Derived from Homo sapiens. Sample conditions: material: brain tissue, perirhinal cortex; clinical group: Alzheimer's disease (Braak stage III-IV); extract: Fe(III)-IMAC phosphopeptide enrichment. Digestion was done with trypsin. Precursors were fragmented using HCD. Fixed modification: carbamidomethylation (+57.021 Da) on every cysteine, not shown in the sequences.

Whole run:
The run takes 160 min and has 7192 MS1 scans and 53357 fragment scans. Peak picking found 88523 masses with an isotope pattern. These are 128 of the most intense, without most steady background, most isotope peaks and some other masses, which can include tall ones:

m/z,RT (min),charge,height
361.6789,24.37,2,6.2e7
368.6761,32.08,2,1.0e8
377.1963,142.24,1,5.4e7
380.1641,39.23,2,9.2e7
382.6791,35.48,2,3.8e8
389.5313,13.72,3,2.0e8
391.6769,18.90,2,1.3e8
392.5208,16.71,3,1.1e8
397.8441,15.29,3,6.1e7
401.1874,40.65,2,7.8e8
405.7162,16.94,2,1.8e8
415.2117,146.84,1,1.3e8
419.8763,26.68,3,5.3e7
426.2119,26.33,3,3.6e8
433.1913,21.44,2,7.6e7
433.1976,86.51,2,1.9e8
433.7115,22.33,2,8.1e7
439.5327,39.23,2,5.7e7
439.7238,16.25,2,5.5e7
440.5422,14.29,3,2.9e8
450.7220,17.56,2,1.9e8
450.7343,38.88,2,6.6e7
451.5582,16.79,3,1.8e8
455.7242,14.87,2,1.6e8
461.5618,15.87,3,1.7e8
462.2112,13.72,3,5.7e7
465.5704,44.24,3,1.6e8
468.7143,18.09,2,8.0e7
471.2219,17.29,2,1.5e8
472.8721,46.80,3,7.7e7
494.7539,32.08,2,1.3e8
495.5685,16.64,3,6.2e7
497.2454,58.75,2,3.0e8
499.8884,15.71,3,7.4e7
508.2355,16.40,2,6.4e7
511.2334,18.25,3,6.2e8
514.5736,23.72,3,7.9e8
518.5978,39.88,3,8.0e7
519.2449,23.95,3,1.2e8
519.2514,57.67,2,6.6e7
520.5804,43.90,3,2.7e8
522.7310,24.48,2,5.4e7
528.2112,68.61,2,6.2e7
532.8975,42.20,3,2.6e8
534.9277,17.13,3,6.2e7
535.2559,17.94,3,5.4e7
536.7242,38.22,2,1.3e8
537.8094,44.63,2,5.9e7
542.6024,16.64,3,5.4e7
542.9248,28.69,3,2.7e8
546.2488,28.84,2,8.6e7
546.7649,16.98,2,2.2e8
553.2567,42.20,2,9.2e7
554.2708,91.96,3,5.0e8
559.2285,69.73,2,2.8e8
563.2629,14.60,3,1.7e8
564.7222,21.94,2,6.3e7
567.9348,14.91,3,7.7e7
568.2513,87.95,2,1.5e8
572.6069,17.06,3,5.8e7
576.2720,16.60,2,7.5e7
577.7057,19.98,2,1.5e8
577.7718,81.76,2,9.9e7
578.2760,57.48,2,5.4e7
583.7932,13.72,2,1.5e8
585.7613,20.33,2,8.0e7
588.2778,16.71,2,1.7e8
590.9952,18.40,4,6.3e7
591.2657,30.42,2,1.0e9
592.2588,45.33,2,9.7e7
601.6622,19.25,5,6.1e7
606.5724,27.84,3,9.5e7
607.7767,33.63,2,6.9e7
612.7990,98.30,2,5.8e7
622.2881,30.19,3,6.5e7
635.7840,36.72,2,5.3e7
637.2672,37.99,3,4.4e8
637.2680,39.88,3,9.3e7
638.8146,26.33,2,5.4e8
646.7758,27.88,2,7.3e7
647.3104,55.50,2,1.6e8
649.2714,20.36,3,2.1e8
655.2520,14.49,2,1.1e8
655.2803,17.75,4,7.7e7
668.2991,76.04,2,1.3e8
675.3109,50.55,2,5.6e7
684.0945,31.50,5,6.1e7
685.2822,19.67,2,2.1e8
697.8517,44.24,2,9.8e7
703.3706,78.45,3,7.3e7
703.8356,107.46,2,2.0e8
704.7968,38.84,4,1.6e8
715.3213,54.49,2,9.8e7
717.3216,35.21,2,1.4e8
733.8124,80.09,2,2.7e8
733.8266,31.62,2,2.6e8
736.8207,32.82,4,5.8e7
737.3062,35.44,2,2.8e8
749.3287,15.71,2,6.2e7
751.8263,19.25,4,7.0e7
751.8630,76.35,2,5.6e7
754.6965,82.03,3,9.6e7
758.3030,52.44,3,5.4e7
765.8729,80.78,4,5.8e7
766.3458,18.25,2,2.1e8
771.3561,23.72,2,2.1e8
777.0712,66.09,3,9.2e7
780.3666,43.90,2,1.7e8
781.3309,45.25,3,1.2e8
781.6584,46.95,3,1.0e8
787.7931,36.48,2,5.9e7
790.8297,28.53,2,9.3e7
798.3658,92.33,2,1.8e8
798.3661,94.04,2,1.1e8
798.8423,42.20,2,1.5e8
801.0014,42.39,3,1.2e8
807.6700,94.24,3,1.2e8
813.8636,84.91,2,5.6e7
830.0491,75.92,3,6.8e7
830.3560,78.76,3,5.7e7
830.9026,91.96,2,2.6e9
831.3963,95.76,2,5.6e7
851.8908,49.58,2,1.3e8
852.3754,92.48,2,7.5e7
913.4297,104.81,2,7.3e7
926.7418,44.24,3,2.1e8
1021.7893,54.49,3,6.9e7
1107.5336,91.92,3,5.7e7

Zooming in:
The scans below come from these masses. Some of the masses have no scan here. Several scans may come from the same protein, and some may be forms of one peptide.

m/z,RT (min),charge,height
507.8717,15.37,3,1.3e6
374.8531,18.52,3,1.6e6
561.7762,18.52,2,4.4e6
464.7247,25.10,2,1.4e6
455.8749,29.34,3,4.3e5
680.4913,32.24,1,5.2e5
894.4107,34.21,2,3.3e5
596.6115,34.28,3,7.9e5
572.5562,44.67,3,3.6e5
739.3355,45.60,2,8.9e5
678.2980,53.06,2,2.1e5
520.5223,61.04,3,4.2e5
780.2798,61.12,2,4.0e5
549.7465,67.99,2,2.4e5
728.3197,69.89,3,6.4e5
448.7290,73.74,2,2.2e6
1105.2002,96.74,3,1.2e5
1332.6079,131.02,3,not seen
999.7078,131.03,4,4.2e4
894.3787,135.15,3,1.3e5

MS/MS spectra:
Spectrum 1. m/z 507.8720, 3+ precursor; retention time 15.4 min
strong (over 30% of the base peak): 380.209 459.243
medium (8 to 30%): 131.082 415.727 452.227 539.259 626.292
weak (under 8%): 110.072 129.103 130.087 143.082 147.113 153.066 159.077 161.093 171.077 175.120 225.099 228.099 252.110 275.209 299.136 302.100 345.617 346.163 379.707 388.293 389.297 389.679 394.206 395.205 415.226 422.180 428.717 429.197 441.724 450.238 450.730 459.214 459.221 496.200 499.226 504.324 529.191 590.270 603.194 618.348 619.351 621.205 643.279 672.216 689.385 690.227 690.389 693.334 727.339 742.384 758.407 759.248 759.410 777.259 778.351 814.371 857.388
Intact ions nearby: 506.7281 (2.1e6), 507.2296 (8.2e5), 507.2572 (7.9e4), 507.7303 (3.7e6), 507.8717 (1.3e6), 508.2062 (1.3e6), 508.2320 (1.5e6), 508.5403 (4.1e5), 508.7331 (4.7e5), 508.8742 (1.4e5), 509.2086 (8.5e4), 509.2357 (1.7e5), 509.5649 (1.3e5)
Proposed peptide: HNS(ph)TTSSTSSGGYR - more likely than not, 70%; else HNST(ph)TSSTSSGGYR - less likely, 20%; else HNSTT(ph)SSTSSGGYR - less likely, 5%
From: Abl interactor 1 (ABI1, Q8IZP0)
Fragment ions (first sequence): y_5 = 539.259; y_6 = 626.292; y_4 = 452.227; b_2 = 252.110; b_6-H2O = 690.227; H immonium = 110.072; b_5-H2O = 603.194; y_7 = 727.339; y_3 = 395.205; b_6-H2O++ = 345.617; y_1 = 175.120; b_5-H2O++ = 302.100; b_4-H3PO4 = 422.180; b_7-H2O = 777.259; y_8 = 814.371; b_5 = 621.205

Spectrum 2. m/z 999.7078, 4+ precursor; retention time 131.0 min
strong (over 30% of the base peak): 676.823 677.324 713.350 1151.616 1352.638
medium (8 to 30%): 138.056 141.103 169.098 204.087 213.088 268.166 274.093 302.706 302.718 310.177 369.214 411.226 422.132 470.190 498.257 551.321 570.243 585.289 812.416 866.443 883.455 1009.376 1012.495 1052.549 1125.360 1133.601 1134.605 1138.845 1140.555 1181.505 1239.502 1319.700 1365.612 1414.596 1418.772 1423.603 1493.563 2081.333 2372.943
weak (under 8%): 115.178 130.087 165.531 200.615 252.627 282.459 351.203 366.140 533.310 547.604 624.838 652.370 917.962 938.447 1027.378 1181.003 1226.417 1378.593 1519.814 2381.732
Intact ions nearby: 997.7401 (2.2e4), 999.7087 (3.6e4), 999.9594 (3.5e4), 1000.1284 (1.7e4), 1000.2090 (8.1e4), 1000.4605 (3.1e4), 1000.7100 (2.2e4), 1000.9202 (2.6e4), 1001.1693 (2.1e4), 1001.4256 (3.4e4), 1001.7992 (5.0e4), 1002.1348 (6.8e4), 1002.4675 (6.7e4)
Proposed peptide: GPSPLVTMTPAVPAVTPVDEES(ph)SDGEPDQEAVQSSTYK - about even, 40%; else GPSPLVTMTPAVPAVTPVDEESS(ph)DGEPDQEAVQSSTYK - less likely, 35%; else GPSPLVTMTPAVPAVT(ph)PVDEESSDGEPDQEAVQSSTYK - less likely, 10%
From: Serine/threonine-protein kinase SIK3 (SIK3, Q9Y2K2)
Fragment ions (first sequence): y_12++ isotope = 677.324; y_12++ = 676.823; b_12 = 1151.616; y_12 = 1352.638; y_6 = 713.350; internal-PAV = 268.166; b_6 = 551.321; b_11 = 1052.549; y_8 = 883.455; y_7 = 812.416; y_5 = 585.289; internal-TPAV = 369.214; y_9 = 1012.495; b_12-H2O isotope = 1134.605; b_9-H2O = 866.443; internal-PVDEE = 570.243; b_12-H2O = 1133.601; b_15 = 1418.772; internal-PA = 169.098; internal-PD = 213.088; internal-EPDQ = 470.190; y_4 = 498.257; y_10 = 1140.555; y_26-NH3++ = 1414.596; b_14 = 1319.700; internal-PA-CO = 141.103; y_2 = 310.177; y_3 = 411.226; y_1-NH3 = 130.087; b_16 = 1519.814; b_7 = 652.370; b_6-H2O = 533.310

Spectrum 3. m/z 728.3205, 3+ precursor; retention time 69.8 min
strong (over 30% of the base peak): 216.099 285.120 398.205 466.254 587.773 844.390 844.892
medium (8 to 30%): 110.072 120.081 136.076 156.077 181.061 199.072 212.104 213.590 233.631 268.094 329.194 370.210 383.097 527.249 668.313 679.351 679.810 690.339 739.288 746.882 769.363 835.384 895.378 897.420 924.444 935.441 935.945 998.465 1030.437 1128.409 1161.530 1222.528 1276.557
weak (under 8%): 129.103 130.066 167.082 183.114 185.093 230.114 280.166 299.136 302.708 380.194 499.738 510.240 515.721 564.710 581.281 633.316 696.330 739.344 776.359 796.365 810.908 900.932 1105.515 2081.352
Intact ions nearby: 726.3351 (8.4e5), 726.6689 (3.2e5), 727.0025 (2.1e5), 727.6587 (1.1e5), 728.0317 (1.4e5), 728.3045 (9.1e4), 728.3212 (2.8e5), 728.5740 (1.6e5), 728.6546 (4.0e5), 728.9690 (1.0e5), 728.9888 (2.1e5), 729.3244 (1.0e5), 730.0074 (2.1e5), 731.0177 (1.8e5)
Proposed peptide: SQS(ph)LPNSLDYTQTSDPGRH - almost certain, 99%
From: Regulator of microtubule dynamics protein 3 (RMDN3, Q96TC7)
Fragment ions: y_4 = 466.254; y_15++ isotope = 844.892; b_3-H3PO4 = 285.120; y_15++ = 844.390; b_2 = 216.099; b_4-H3PO4 = 398.205; Y immonium = 136.076; y_7 = 769.363; y_4++ = 233.631; y_17-H3PO4++ isotope = 935.945; internal-PNSLD = 527.249; b_2-NH3 = 199.072; y_6 = 668.313; y_8 = 897.420; y_15-H2O++ = 835.384; y_17-H3PO4++ = 935.441; y_9 = 998.465; internal-PN = 212.104; b_3 = 383.097; y_1 = 156.077; y_11 = 1276.557; b_9-H3PO4 = 924.444; y_10 = 1161.530; H immonium = 110.072; internal-TQ = 230.114; y_5 = 581.281; internal-PNS = 299.136; b_7-H3PO4 = 696.330; y_9++ = 499.738; y_16++ = 900.932

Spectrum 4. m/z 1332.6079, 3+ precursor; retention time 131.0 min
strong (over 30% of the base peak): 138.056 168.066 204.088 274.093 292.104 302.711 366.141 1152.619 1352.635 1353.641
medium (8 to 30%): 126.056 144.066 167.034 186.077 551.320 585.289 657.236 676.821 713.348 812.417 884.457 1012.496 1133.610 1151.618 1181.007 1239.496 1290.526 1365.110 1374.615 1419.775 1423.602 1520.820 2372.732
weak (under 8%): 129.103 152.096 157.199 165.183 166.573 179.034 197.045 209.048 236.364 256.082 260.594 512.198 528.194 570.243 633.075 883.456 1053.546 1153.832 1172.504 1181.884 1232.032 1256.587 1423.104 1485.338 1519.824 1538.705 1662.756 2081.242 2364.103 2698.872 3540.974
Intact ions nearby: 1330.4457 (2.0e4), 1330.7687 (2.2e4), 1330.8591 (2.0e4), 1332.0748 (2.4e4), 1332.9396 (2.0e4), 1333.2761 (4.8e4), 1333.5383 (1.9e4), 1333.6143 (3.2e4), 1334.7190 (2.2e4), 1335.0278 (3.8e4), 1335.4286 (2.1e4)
Proposed peptide: GPSPLVTMTPAVPAVTPVDEES(ph)SDGEPDQEAVQSSTYK - about even, 45%; else GPSPLVTMTPAVPAVTPVDEESS(ph)DGEPDQEAVQSSTYK - less likely, 35%; else GPSPLVTMTPAVPAVT(ph)PVDEESSDGEPDQEAVQSSTYK - less likely, 10%
From: Serine/threonine-protein kinase SIK3 (SIK3, Q9Y2K2)
Fragment ions (first sequence): y_12 isotope = 1353.641; y_12 = 1352.635; b_12 isotope = 1152.619; b_12 = 1151.618; y_6 = 713.348; y_5 = 585.289; b_16 isotope = 1520.820; y_12++ = 676.821; b_9 = 884.457; y_7 = 812.417; b_12-H2O = 1133.610; b_6 = 551.320; y_9 = 1012.496; y_8 = 883.456; b_16 = 1519.824; y_14 = 1538.705; y_26++ = 1423.104; y_1-H2O = 129.103

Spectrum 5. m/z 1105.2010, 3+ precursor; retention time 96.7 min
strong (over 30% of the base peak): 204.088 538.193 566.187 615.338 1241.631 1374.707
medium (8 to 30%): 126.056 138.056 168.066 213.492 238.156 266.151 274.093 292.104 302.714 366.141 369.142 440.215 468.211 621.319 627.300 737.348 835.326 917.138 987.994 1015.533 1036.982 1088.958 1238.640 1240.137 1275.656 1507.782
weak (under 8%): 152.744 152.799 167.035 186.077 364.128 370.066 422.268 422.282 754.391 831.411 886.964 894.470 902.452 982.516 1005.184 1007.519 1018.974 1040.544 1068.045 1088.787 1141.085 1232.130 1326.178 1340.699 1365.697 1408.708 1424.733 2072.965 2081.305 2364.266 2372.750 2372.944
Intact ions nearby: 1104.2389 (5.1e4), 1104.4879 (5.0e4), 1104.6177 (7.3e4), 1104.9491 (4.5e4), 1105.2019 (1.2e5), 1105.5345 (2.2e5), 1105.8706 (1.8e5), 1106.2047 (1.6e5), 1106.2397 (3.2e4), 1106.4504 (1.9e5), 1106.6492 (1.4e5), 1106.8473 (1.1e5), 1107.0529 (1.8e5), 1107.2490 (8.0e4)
Proposed peptide: SDS(ph)PVPTAPTSGGPKPSTASAVPELATDPELEK - about even, 60%; else S(ph)DSPVPTAPTSGGPKPSTASAVPELATDPELEK - less likely, 25%
From: N(6)-adenosine-methyltransferase catalytic subunit METTL3 (METTL3, Q86U44)
Fragment ions (first sequence): y_11 = 1241.631; y_28++ = 1374.707; y_5 = 615.338; a_5 = 538.193; b_5 = 566.187; y_25++ = 1240.137; b_5-H3PO4 = 468.211; y_11++ = 621.319; b_4-H3PO4 = 369.142; b_22++ = 1036.982; y_26++ = 1275.656; b_8-H3PO4 = 737.348; b_8 = 835.326; b_22-H3PO4++ = 987.994; y_9 = 1015.533; internal-PELATD = 627.300; y_28-H2O++ = 1365.697; y_8 = 902.452; y_12 = 1340.699; y_7 = 831.411; y_20++ = 1040.544; internal-S(ph)PV = 364.128; y_23++ = 1141.085; y_27++ = 1326.178; b_22 = 2072.965; b_3 = 370.066

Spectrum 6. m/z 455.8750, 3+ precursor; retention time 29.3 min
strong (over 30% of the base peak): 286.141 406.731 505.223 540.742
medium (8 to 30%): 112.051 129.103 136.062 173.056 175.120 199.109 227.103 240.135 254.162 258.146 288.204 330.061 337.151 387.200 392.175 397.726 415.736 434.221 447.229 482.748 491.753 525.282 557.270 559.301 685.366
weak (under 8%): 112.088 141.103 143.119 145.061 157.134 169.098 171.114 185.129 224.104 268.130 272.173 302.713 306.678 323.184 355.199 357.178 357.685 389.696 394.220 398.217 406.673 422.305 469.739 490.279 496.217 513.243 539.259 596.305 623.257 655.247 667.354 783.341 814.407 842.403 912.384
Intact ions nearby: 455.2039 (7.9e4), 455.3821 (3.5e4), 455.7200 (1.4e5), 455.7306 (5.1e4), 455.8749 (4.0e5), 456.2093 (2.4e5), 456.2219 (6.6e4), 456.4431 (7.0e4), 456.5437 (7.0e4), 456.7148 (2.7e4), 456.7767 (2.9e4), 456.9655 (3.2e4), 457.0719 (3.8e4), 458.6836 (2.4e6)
Proposed peptide: DGLAPEKTS(ph)PDR - more likely than not, 80%; else DGLAPEKT(ph)SPDR - less likely, 20%
From: Arginine/serine-rich coiled-coil protein 2 (RSRC2, Q7L4I2)
Fragment ions (first sequence): y_8++ = 505.223; b_3 = 286.141; y_9++ = 540.742; y_1 = 175.120; y_9-H3PO4++ = 491.753; y_3 = 387.200; a_3 = 258.146; b_2 = 173.056; y_6++ = 392.175; y_5-H3PO4 = 557.270; y_6-H3PO4 = 685.366; b_3-H2O = 268.130; y_7-H3PO4 = 814.407; y_7 = 912.384; y_5 = 655.247; a_2 = 145.061; y_8-H2O++ = 496.217; b_4 = 357.178; internal-PEK = 355.199; R-NH3 immonium = 112.088; y_6 = 783.341

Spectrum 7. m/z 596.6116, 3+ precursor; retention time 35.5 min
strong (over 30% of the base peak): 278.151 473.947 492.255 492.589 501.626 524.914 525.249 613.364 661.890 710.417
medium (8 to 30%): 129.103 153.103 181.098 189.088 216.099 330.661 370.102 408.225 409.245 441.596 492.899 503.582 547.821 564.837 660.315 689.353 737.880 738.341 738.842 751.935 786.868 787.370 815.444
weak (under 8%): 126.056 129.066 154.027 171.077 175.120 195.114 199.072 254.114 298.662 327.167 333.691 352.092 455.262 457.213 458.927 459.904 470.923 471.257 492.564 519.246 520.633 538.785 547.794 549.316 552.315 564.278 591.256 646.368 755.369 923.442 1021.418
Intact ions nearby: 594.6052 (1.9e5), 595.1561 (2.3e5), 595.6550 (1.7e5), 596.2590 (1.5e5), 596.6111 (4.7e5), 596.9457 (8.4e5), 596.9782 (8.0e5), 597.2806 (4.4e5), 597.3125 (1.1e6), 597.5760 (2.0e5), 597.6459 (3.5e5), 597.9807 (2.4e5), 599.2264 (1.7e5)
Proposed peptide: TNPPTQKPPS(ph)PPM(ox)SGR - highly likely, 90%
From: Abl interactor 1 (ABI1, Q8IZP0)
Fragment ions: y_14+++ isotope = 525.249; y_14+++ = 524.914; b_2 = 216.099; y_6++ = 330.661; y_6 = 660.315; y_14++ isotope = 787.370; y_14-H3PO4++ = 737.880; y_13++ isotope = 738.842; y_13++ = 738.341; y_14++ = 786.868; y_13-H3PO4++ = 689.353; y_13+++ = 492.564; y_9 = 1021.418; y_9-H3PO4 = 923.442; b_2-NH3 = 199.072; y_1 = 175.120; y_6-CH4SO++ = 298.662

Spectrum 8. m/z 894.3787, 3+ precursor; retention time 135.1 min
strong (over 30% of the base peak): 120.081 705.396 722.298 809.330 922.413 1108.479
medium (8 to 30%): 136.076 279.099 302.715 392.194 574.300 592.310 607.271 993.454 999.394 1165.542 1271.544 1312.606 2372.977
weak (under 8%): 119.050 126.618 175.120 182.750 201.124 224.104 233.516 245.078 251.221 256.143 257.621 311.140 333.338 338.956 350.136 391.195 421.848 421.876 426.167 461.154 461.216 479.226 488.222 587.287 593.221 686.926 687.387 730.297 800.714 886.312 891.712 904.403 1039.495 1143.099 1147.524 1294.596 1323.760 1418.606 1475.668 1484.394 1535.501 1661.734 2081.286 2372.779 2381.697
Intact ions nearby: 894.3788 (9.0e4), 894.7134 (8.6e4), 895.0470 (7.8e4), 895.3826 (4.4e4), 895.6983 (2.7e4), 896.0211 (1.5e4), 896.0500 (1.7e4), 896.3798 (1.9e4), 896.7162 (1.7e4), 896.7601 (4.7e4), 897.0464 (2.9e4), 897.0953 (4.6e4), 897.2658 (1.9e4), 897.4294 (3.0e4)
Proposed peptide: GS(ph)PPASILSEDEFYDALSDSESER - more likely than not, 65%; else GSPPAS(ph)ILSEDEFYDALSDSESER - less likely, 30%
From: Oxysterol-binding protein-related protein 1 (OSBPL1A, Q9BXW6)
Fragment ions (first sequence): y_7 = 809.330; y_8 = 922.413; b_8-H3PO4 = 705.396; y_10 = 1108.479; F immonium = 120.081; y_6 = 722.298; b_7-H3PO4 = 592.310; y_5 = 607.271; Y immonium = 136.076; y_9 = 993.454; y_11 = 1271.544; b_12-H3PO4 = 1165.542; b_13-H3PO4 = 1312.606; b_5-H3PO4 = 392.194; internal-YD = 279.099; y_3 = 391.195; b_3-H3PO4 = 224.104; y_12 = 1418.606; y_1 = 175.120; internal-FYD = 426.167; internal-YDA = 350.136; internal-ED = 245.078; b_6-H3PO4 = 479.226; y_8-H2O = 904.403; y_9-H2O++ = 488.222; b_16-H3PO4 = 1661.734; internal-SI = 201.124; internal-FY = 311.140; b_14-H3PO4 = 1475.668; internal-SEDE = 461.154

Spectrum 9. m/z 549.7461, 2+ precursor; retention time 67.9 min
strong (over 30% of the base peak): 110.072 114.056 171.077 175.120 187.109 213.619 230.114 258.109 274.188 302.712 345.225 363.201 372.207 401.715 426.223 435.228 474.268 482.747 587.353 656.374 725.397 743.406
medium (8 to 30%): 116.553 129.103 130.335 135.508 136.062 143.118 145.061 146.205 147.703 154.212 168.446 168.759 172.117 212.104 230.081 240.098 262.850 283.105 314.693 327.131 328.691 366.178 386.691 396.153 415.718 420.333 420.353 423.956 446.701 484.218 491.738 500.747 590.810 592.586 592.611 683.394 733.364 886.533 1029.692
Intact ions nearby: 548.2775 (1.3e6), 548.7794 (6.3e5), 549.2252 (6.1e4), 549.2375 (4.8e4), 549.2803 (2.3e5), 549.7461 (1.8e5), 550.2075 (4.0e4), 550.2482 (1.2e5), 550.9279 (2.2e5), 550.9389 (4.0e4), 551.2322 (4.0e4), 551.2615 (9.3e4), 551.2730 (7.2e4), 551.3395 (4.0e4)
Proposed peptide: (ac)-AGSSS(ph)LEAVR - almost certain, 99%
From: a variant or close relative of Isoform 3 of Tropomyosin alpha-3 chain (TPM3, P06753-3)
Fragment ions: y_1 = 175.120; y_4 = 474.268; y_3 = 345.225; y_7-H3PO4 = 743.406; b_2 = 171.077; b_3 = 258.109; b_1 = 114.056; y_6-H3PO4 = 656.374; y_7-H3PO4++ = 372.207; y_5 = 587.353; y_2 = 274.188; a_3 = 230.114; y_6-H3PO4++ = 328.691; y_9-H2O++ = 484.218; b_3-H2O = 240.098; b_4-H2O = 327.131; internal-GS = 145.061

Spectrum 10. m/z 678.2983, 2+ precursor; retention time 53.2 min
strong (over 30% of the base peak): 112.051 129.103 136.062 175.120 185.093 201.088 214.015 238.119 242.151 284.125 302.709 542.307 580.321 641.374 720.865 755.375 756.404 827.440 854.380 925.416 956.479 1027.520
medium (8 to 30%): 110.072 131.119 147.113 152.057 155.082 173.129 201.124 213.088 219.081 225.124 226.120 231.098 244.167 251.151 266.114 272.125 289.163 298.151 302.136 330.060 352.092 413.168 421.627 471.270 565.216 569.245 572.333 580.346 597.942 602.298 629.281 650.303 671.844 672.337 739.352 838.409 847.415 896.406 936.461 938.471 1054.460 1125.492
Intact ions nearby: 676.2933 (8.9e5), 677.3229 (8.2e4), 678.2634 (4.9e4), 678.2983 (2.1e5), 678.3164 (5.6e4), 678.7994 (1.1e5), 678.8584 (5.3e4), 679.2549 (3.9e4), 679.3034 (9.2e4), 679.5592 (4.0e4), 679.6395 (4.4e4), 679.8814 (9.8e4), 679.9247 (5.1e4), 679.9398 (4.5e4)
Proposed peptide: ETAEADVAS(ph)LNR - almost certain, 99%
From: a variant or close relative of Isoform 3 of Tropomyosin alpha-3 chain (TPM3, P06753-3)
Fragment ions: y_5-H3PO4 = 542.307; y_8-H3PO4 = 827.440; y_7-H3PO4 = 756.404; y_8 = 925.416; y_1 = 175.120; y_6-H3PO4 = 641.374; y_10-H3PO4 = 1027.520; y_9-H3PO4 = 956.479; y_7 = 854.380; b_3-H2O = 284.125; y_10 = 1125.492; b_2-H2O = 213.088; b_4-H2O = 413.168; b_3 = 302.136; y_6 = 739.352; y_2 = 289.163; y_4 = 569.245; y_9 = 1054.460; y_4-H3PO4 = 471.270; b_2 = 231.098; internal-AEA = 272.125

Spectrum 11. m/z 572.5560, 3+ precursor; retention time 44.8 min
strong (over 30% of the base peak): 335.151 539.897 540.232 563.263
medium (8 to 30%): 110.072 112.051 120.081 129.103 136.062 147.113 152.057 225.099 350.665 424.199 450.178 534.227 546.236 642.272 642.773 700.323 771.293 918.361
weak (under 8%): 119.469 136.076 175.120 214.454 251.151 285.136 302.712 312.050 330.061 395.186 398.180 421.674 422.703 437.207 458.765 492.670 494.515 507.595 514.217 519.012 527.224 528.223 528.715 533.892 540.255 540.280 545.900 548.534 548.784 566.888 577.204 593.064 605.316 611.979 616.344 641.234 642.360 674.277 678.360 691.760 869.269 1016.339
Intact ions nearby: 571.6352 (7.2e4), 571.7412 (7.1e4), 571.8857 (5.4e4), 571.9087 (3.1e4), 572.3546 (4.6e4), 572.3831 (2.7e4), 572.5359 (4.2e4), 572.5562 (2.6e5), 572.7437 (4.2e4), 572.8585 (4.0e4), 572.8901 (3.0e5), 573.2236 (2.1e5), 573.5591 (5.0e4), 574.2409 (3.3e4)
Proposed peptide: RDGS(ph)EEDFHLDCR - almost certain, 99%
From: Germ cell-specific gene 1-like protein (GSG1L, Q6UXU4)
Fragment ions: y_2 = 335.151; parent-H3PO4+++ = 539.897; y_4 = 563.263; H immonium = 110.072; b_7-H3PO4 = 771.293; y_5++ = 350.665; y_6++ = 424.199; F immonium = 120.081; y_8++ = 546.236; b_8-H3PO4 = 918.361; y_3 = 450.178; y_5 = 700.323; b_11-H3PO4++ = 642.272; internal-FH = 285.136; b_7 = 869.269; b_4-H3PO4 = 398.180; internal-HL = 251.151; b_8 = 1016.339; b_5-H3PO4 = 527.224; b_9++ = 577.204; y_1 = 175.120

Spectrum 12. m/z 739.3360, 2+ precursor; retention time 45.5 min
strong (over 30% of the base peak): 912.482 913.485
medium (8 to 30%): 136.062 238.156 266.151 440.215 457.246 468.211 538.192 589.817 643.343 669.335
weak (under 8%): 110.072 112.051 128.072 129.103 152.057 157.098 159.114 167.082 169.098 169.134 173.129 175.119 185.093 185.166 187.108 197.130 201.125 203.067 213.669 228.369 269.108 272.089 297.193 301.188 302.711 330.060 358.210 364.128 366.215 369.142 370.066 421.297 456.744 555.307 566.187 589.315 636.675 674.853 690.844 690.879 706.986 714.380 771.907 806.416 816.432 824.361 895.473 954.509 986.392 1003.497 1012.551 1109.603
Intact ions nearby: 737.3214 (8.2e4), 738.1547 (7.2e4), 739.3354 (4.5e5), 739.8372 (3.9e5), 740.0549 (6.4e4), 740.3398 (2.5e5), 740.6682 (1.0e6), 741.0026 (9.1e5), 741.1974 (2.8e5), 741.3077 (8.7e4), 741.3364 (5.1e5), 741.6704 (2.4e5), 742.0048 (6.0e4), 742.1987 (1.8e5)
Proposed peptide: SDS(ph)PVPTAPTSGGPK - almost certain, 99%
From: N(6)-adenosine-methyltransferase catalytic subunit METTL3 (METTL3, Q86U44)
Fragment ions: y_10 = 912.482; a_5 = 538.192; b_5-H3PO4 = 468.211; y_7 = 643.343; y_1-H2O = 129.103; b_5 = 566.187; b_4-H3PO4 = 369.142; y_10++ = 456.744; y_8 = 714.380; b_3 = 370.066; b_3-H3PO4 = 272.089; internal-S(ph)PV = 364.128; y_13-H3PO4++ = 589.315; b_2 = 203.067; y_3 = 301.188; y_4 = 358.210

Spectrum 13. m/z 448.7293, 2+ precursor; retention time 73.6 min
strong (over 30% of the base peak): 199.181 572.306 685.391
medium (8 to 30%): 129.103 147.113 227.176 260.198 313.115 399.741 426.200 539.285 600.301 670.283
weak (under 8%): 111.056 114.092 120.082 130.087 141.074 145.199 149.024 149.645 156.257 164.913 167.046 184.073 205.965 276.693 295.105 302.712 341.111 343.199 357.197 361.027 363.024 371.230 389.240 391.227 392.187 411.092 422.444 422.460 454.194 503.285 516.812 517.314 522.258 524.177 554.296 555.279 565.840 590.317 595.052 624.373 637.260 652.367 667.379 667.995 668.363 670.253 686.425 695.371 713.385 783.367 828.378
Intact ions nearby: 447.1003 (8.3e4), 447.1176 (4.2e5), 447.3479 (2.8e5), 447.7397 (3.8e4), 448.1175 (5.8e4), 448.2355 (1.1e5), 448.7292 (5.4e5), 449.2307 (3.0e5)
Proposed peptide: LLS(ph)NELK - almost certain, 99%
From: Isoform 3 of Tropomyosin alpha-3 chain (TPM3, P06753-3)
Fragment ions: y_6-H3PO4 = 685.391; y_5-H3PO4 = 572.306; a_2 = 199.181; y_5 = 670.283; parent-H3PO4++ = 399.741; y_2 = 260.198; y_1 = 147.113; b_5-H3PO4 = 539.285; b_2 = 227.176; y_1-H2O = 129.103; y_6-H3PO4++ = 343.199; y_1-NH3 = 130.087; y_4 = 503.285; y_6++ = 392.187; y_6 = 783.367; b_5 = 637.260; b_6-H3PO4 = 652.367; internal-S(ph)NE = 411.092; y_3-H2O = 371.230; internal-LS(ph)NE = 524.177; y_3 = 389.240

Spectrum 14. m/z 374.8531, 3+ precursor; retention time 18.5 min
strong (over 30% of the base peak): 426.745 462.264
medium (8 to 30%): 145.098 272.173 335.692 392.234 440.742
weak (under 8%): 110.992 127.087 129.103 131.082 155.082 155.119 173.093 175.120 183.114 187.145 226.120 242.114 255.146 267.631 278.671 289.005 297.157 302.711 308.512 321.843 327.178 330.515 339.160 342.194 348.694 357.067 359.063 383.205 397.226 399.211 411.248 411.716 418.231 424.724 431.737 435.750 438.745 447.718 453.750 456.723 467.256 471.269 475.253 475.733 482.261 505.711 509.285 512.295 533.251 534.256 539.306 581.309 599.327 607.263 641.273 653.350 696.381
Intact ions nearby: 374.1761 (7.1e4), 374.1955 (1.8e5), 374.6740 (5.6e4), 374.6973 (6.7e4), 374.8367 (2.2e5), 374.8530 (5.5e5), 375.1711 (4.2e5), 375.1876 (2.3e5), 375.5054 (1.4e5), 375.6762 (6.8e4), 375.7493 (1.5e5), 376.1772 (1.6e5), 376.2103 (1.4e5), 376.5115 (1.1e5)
Proposed peptide: TAS(ph)LNQRPR - almost certain, 99%
From: Abl interactor 1 (ABI1, Q8IZP0)
Fragment ions: y_8-H3PO4++ = 462.264; y_7-H3PO4++ = 426.745; a_2 = 145.098; y_2 = 272.173; y_6++ = 392.234; y_5++ = 335.692; y_7++ = 475.733; b_2 = 173.093; y_1 = 175.120; internal-NQR = 399.211; parent-H3PO4+++ = 342.194; y_5-NH3 = 653.350; y_5-NH3++ = 327.178; y_4++ = 278.671; y_4-NH3 = 539.306; internal-LNQR = 512.295; b_2-H2O = 155.082; y_2-NH3 = 255.146; b_3-H3PO4 = 242.114; y_3-NH3 = 411.248

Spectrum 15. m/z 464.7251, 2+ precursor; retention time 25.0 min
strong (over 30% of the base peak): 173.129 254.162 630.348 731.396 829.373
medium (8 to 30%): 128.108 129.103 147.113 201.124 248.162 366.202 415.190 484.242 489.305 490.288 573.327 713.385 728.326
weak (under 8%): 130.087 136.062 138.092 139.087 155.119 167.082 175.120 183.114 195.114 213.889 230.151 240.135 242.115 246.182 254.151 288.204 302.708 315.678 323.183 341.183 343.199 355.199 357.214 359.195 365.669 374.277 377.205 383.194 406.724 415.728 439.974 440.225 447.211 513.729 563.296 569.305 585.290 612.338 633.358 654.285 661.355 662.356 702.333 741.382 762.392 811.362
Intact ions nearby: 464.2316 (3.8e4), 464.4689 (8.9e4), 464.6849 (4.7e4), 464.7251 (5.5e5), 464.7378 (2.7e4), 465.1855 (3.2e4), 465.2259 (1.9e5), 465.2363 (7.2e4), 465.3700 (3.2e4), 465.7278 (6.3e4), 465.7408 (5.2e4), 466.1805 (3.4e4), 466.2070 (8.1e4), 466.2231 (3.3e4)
Proposed peptide: VTGT(ph)LETK - almost certain, 99%
From: Non-selective voltage-gated ion channel VDAC2 (VDAC2, P45880)
Fragment ions: y_6-H3PO4 = 630.348; y_7-H3PO4 = 731.396; a_2 = 173.129; y_7 = 829.373; b_2 = 201.124; y_2 = 248.162; y_1-H2O = 129.103; y_5-H3PO4 = 573.327; y_6 = 728.326; y_4 = 490.288; y_7-H3PO4++ = 366.202; y_1 = 147.113; y_7++ = 415.190; y_3 = 377.205; y_3-H2O = 359.195; y_1-NH3 = 130.087; b_3-H2O = 240.135; y_6-H3PO4++ = 315.678; b_2-H2O = 183.114; y_7-H2O = 811.362; a_3 = 230.151; b_4-H3PO4 = 341.183

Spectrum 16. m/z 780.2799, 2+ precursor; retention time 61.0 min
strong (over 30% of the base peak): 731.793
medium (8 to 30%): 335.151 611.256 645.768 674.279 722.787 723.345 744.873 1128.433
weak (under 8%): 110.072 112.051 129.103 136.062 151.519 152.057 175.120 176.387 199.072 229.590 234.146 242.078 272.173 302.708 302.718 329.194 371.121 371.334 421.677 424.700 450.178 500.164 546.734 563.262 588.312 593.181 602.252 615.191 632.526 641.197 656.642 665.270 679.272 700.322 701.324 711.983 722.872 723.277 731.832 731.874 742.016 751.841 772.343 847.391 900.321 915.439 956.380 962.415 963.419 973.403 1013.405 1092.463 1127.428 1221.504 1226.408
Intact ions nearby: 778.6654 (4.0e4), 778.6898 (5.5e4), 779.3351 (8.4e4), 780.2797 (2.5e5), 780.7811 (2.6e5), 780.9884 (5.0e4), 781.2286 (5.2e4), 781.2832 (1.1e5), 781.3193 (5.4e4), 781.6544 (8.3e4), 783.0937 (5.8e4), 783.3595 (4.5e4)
Against scan 11, the neutral mass is about 156.10 Da lighter. Shared peaks include that scan's y_1, y_2, y_3, y_4 and y_5.
Proposed peptide: DGS(ph)EEDFHLDCR - almost certain, 99%
From: Germ cell-specific gene 1-like protein (GSG1L, Q6UXU4)
Fragment ions: y_2 = 335.151; y_4 = 563.262; y_5 = 700.322; y_3 = 450.178; y_1 = 175.120; y_6 = 847.391; b_4-H3PO4 = 371.121; b_3-H3PO4 = 242.078; b_10-H3PO4 = 1127.428; y_7 = 962.415; b_5-H3PO4 = 500.164; H immonium = 110.072; b_6-H3PO4 = 615.191

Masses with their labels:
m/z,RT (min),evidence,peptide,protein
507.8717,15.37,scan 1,HNS(ph)TTSSTSSGGYR (site uncertain),ABI1
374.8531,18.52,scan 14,TAS(ph)LNQRPR,ABI1
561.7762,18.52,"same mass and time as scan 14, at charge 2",TAS(ph)LNQRPR,ABI1
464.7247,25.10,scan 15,VTGT(ph)LETK,VDAC2
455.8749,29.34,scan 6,DGLAPEKTS(ph)PDR (site uncertain),RSRC2
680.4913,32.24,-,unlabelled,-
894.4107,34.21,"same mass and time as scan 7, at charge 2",TNPPTQKPPS(ph)PPM(ox)SGR,ABI1
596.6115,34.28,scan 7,TNPPTQKPPS(ph)PPM(ox)SGR,ABI1
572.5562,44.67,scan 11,RDGS(ph)EEDFHLDCR,GSG1L
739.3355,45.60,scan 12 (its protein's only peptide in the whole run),SDS(ph)PVPTAPTSGGPK,METTL3 (rests on one peptide)
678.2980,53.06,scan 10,ETAEADVAS(ph)LNR,a variant or close relative of TPM3
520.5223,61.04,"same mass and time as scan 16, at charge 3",DGS(ph)EEDFHLDCR,GSG1L
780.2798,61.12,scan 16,DGS(ph)EEDFHLDCR,GSG1L
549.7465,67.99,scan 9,(ac)-AGSSS(ph)LEAVR,a variant or close relative of TPM3
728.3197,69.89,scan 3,SQS(ph)LPNSLDYTQTSDPGRH,RMDN3
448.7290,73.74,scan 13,LLS(ph)NELK,TPM3
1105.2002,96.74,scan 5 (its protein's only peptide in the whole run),SDS(ph)PVPTAPTSGGPKPSTASAVPELATDPELEK (site uncertain),METTL3 (rests on one peptide)
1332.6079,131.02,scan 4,GPSPLVTMTPAVPAVTPVDEES(ph)SDGEPDQEAVQSSTYK (site uncertain),SIK3
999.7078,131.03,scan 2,GPSPLVTMTPAVPAVTPVDEES(ph)SDGEPDQEAVQSSTYK (site uncertain),SIK3
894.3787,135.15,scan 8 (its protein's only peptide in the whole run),GS(ph)PPASILSEDEFYDALSDSESER (site uncertain),OSBPL1A (rests on one peptide)

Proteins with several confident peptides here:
- Scans 1, 7 and 14: 3 peptides of Abl interactor 1 (ABI1, Q8IZP0). These scans cover residues 174-189, 229-237 and 321-334 of its 508 residues.
- Scans 5 and 12: 2 peptides of N(6)-adenosine-methyltransferase catalytic subunit METTL3 (METTL3, Q86U44). These scans cover residues 48-80 of its 580 residues.
- Scans 9, 10 and 13: 3 peptides of Isoform 3 of Tropomyosin alpha-3 chain (TPM3, P06753-3) or of its close relatives.
- Scans 11 and 16: 2 peptides of Germ cell-specific gene 1-like protein (GSG1L, Q6UXU4). These scans cover residues 281-293 of its 331 residues.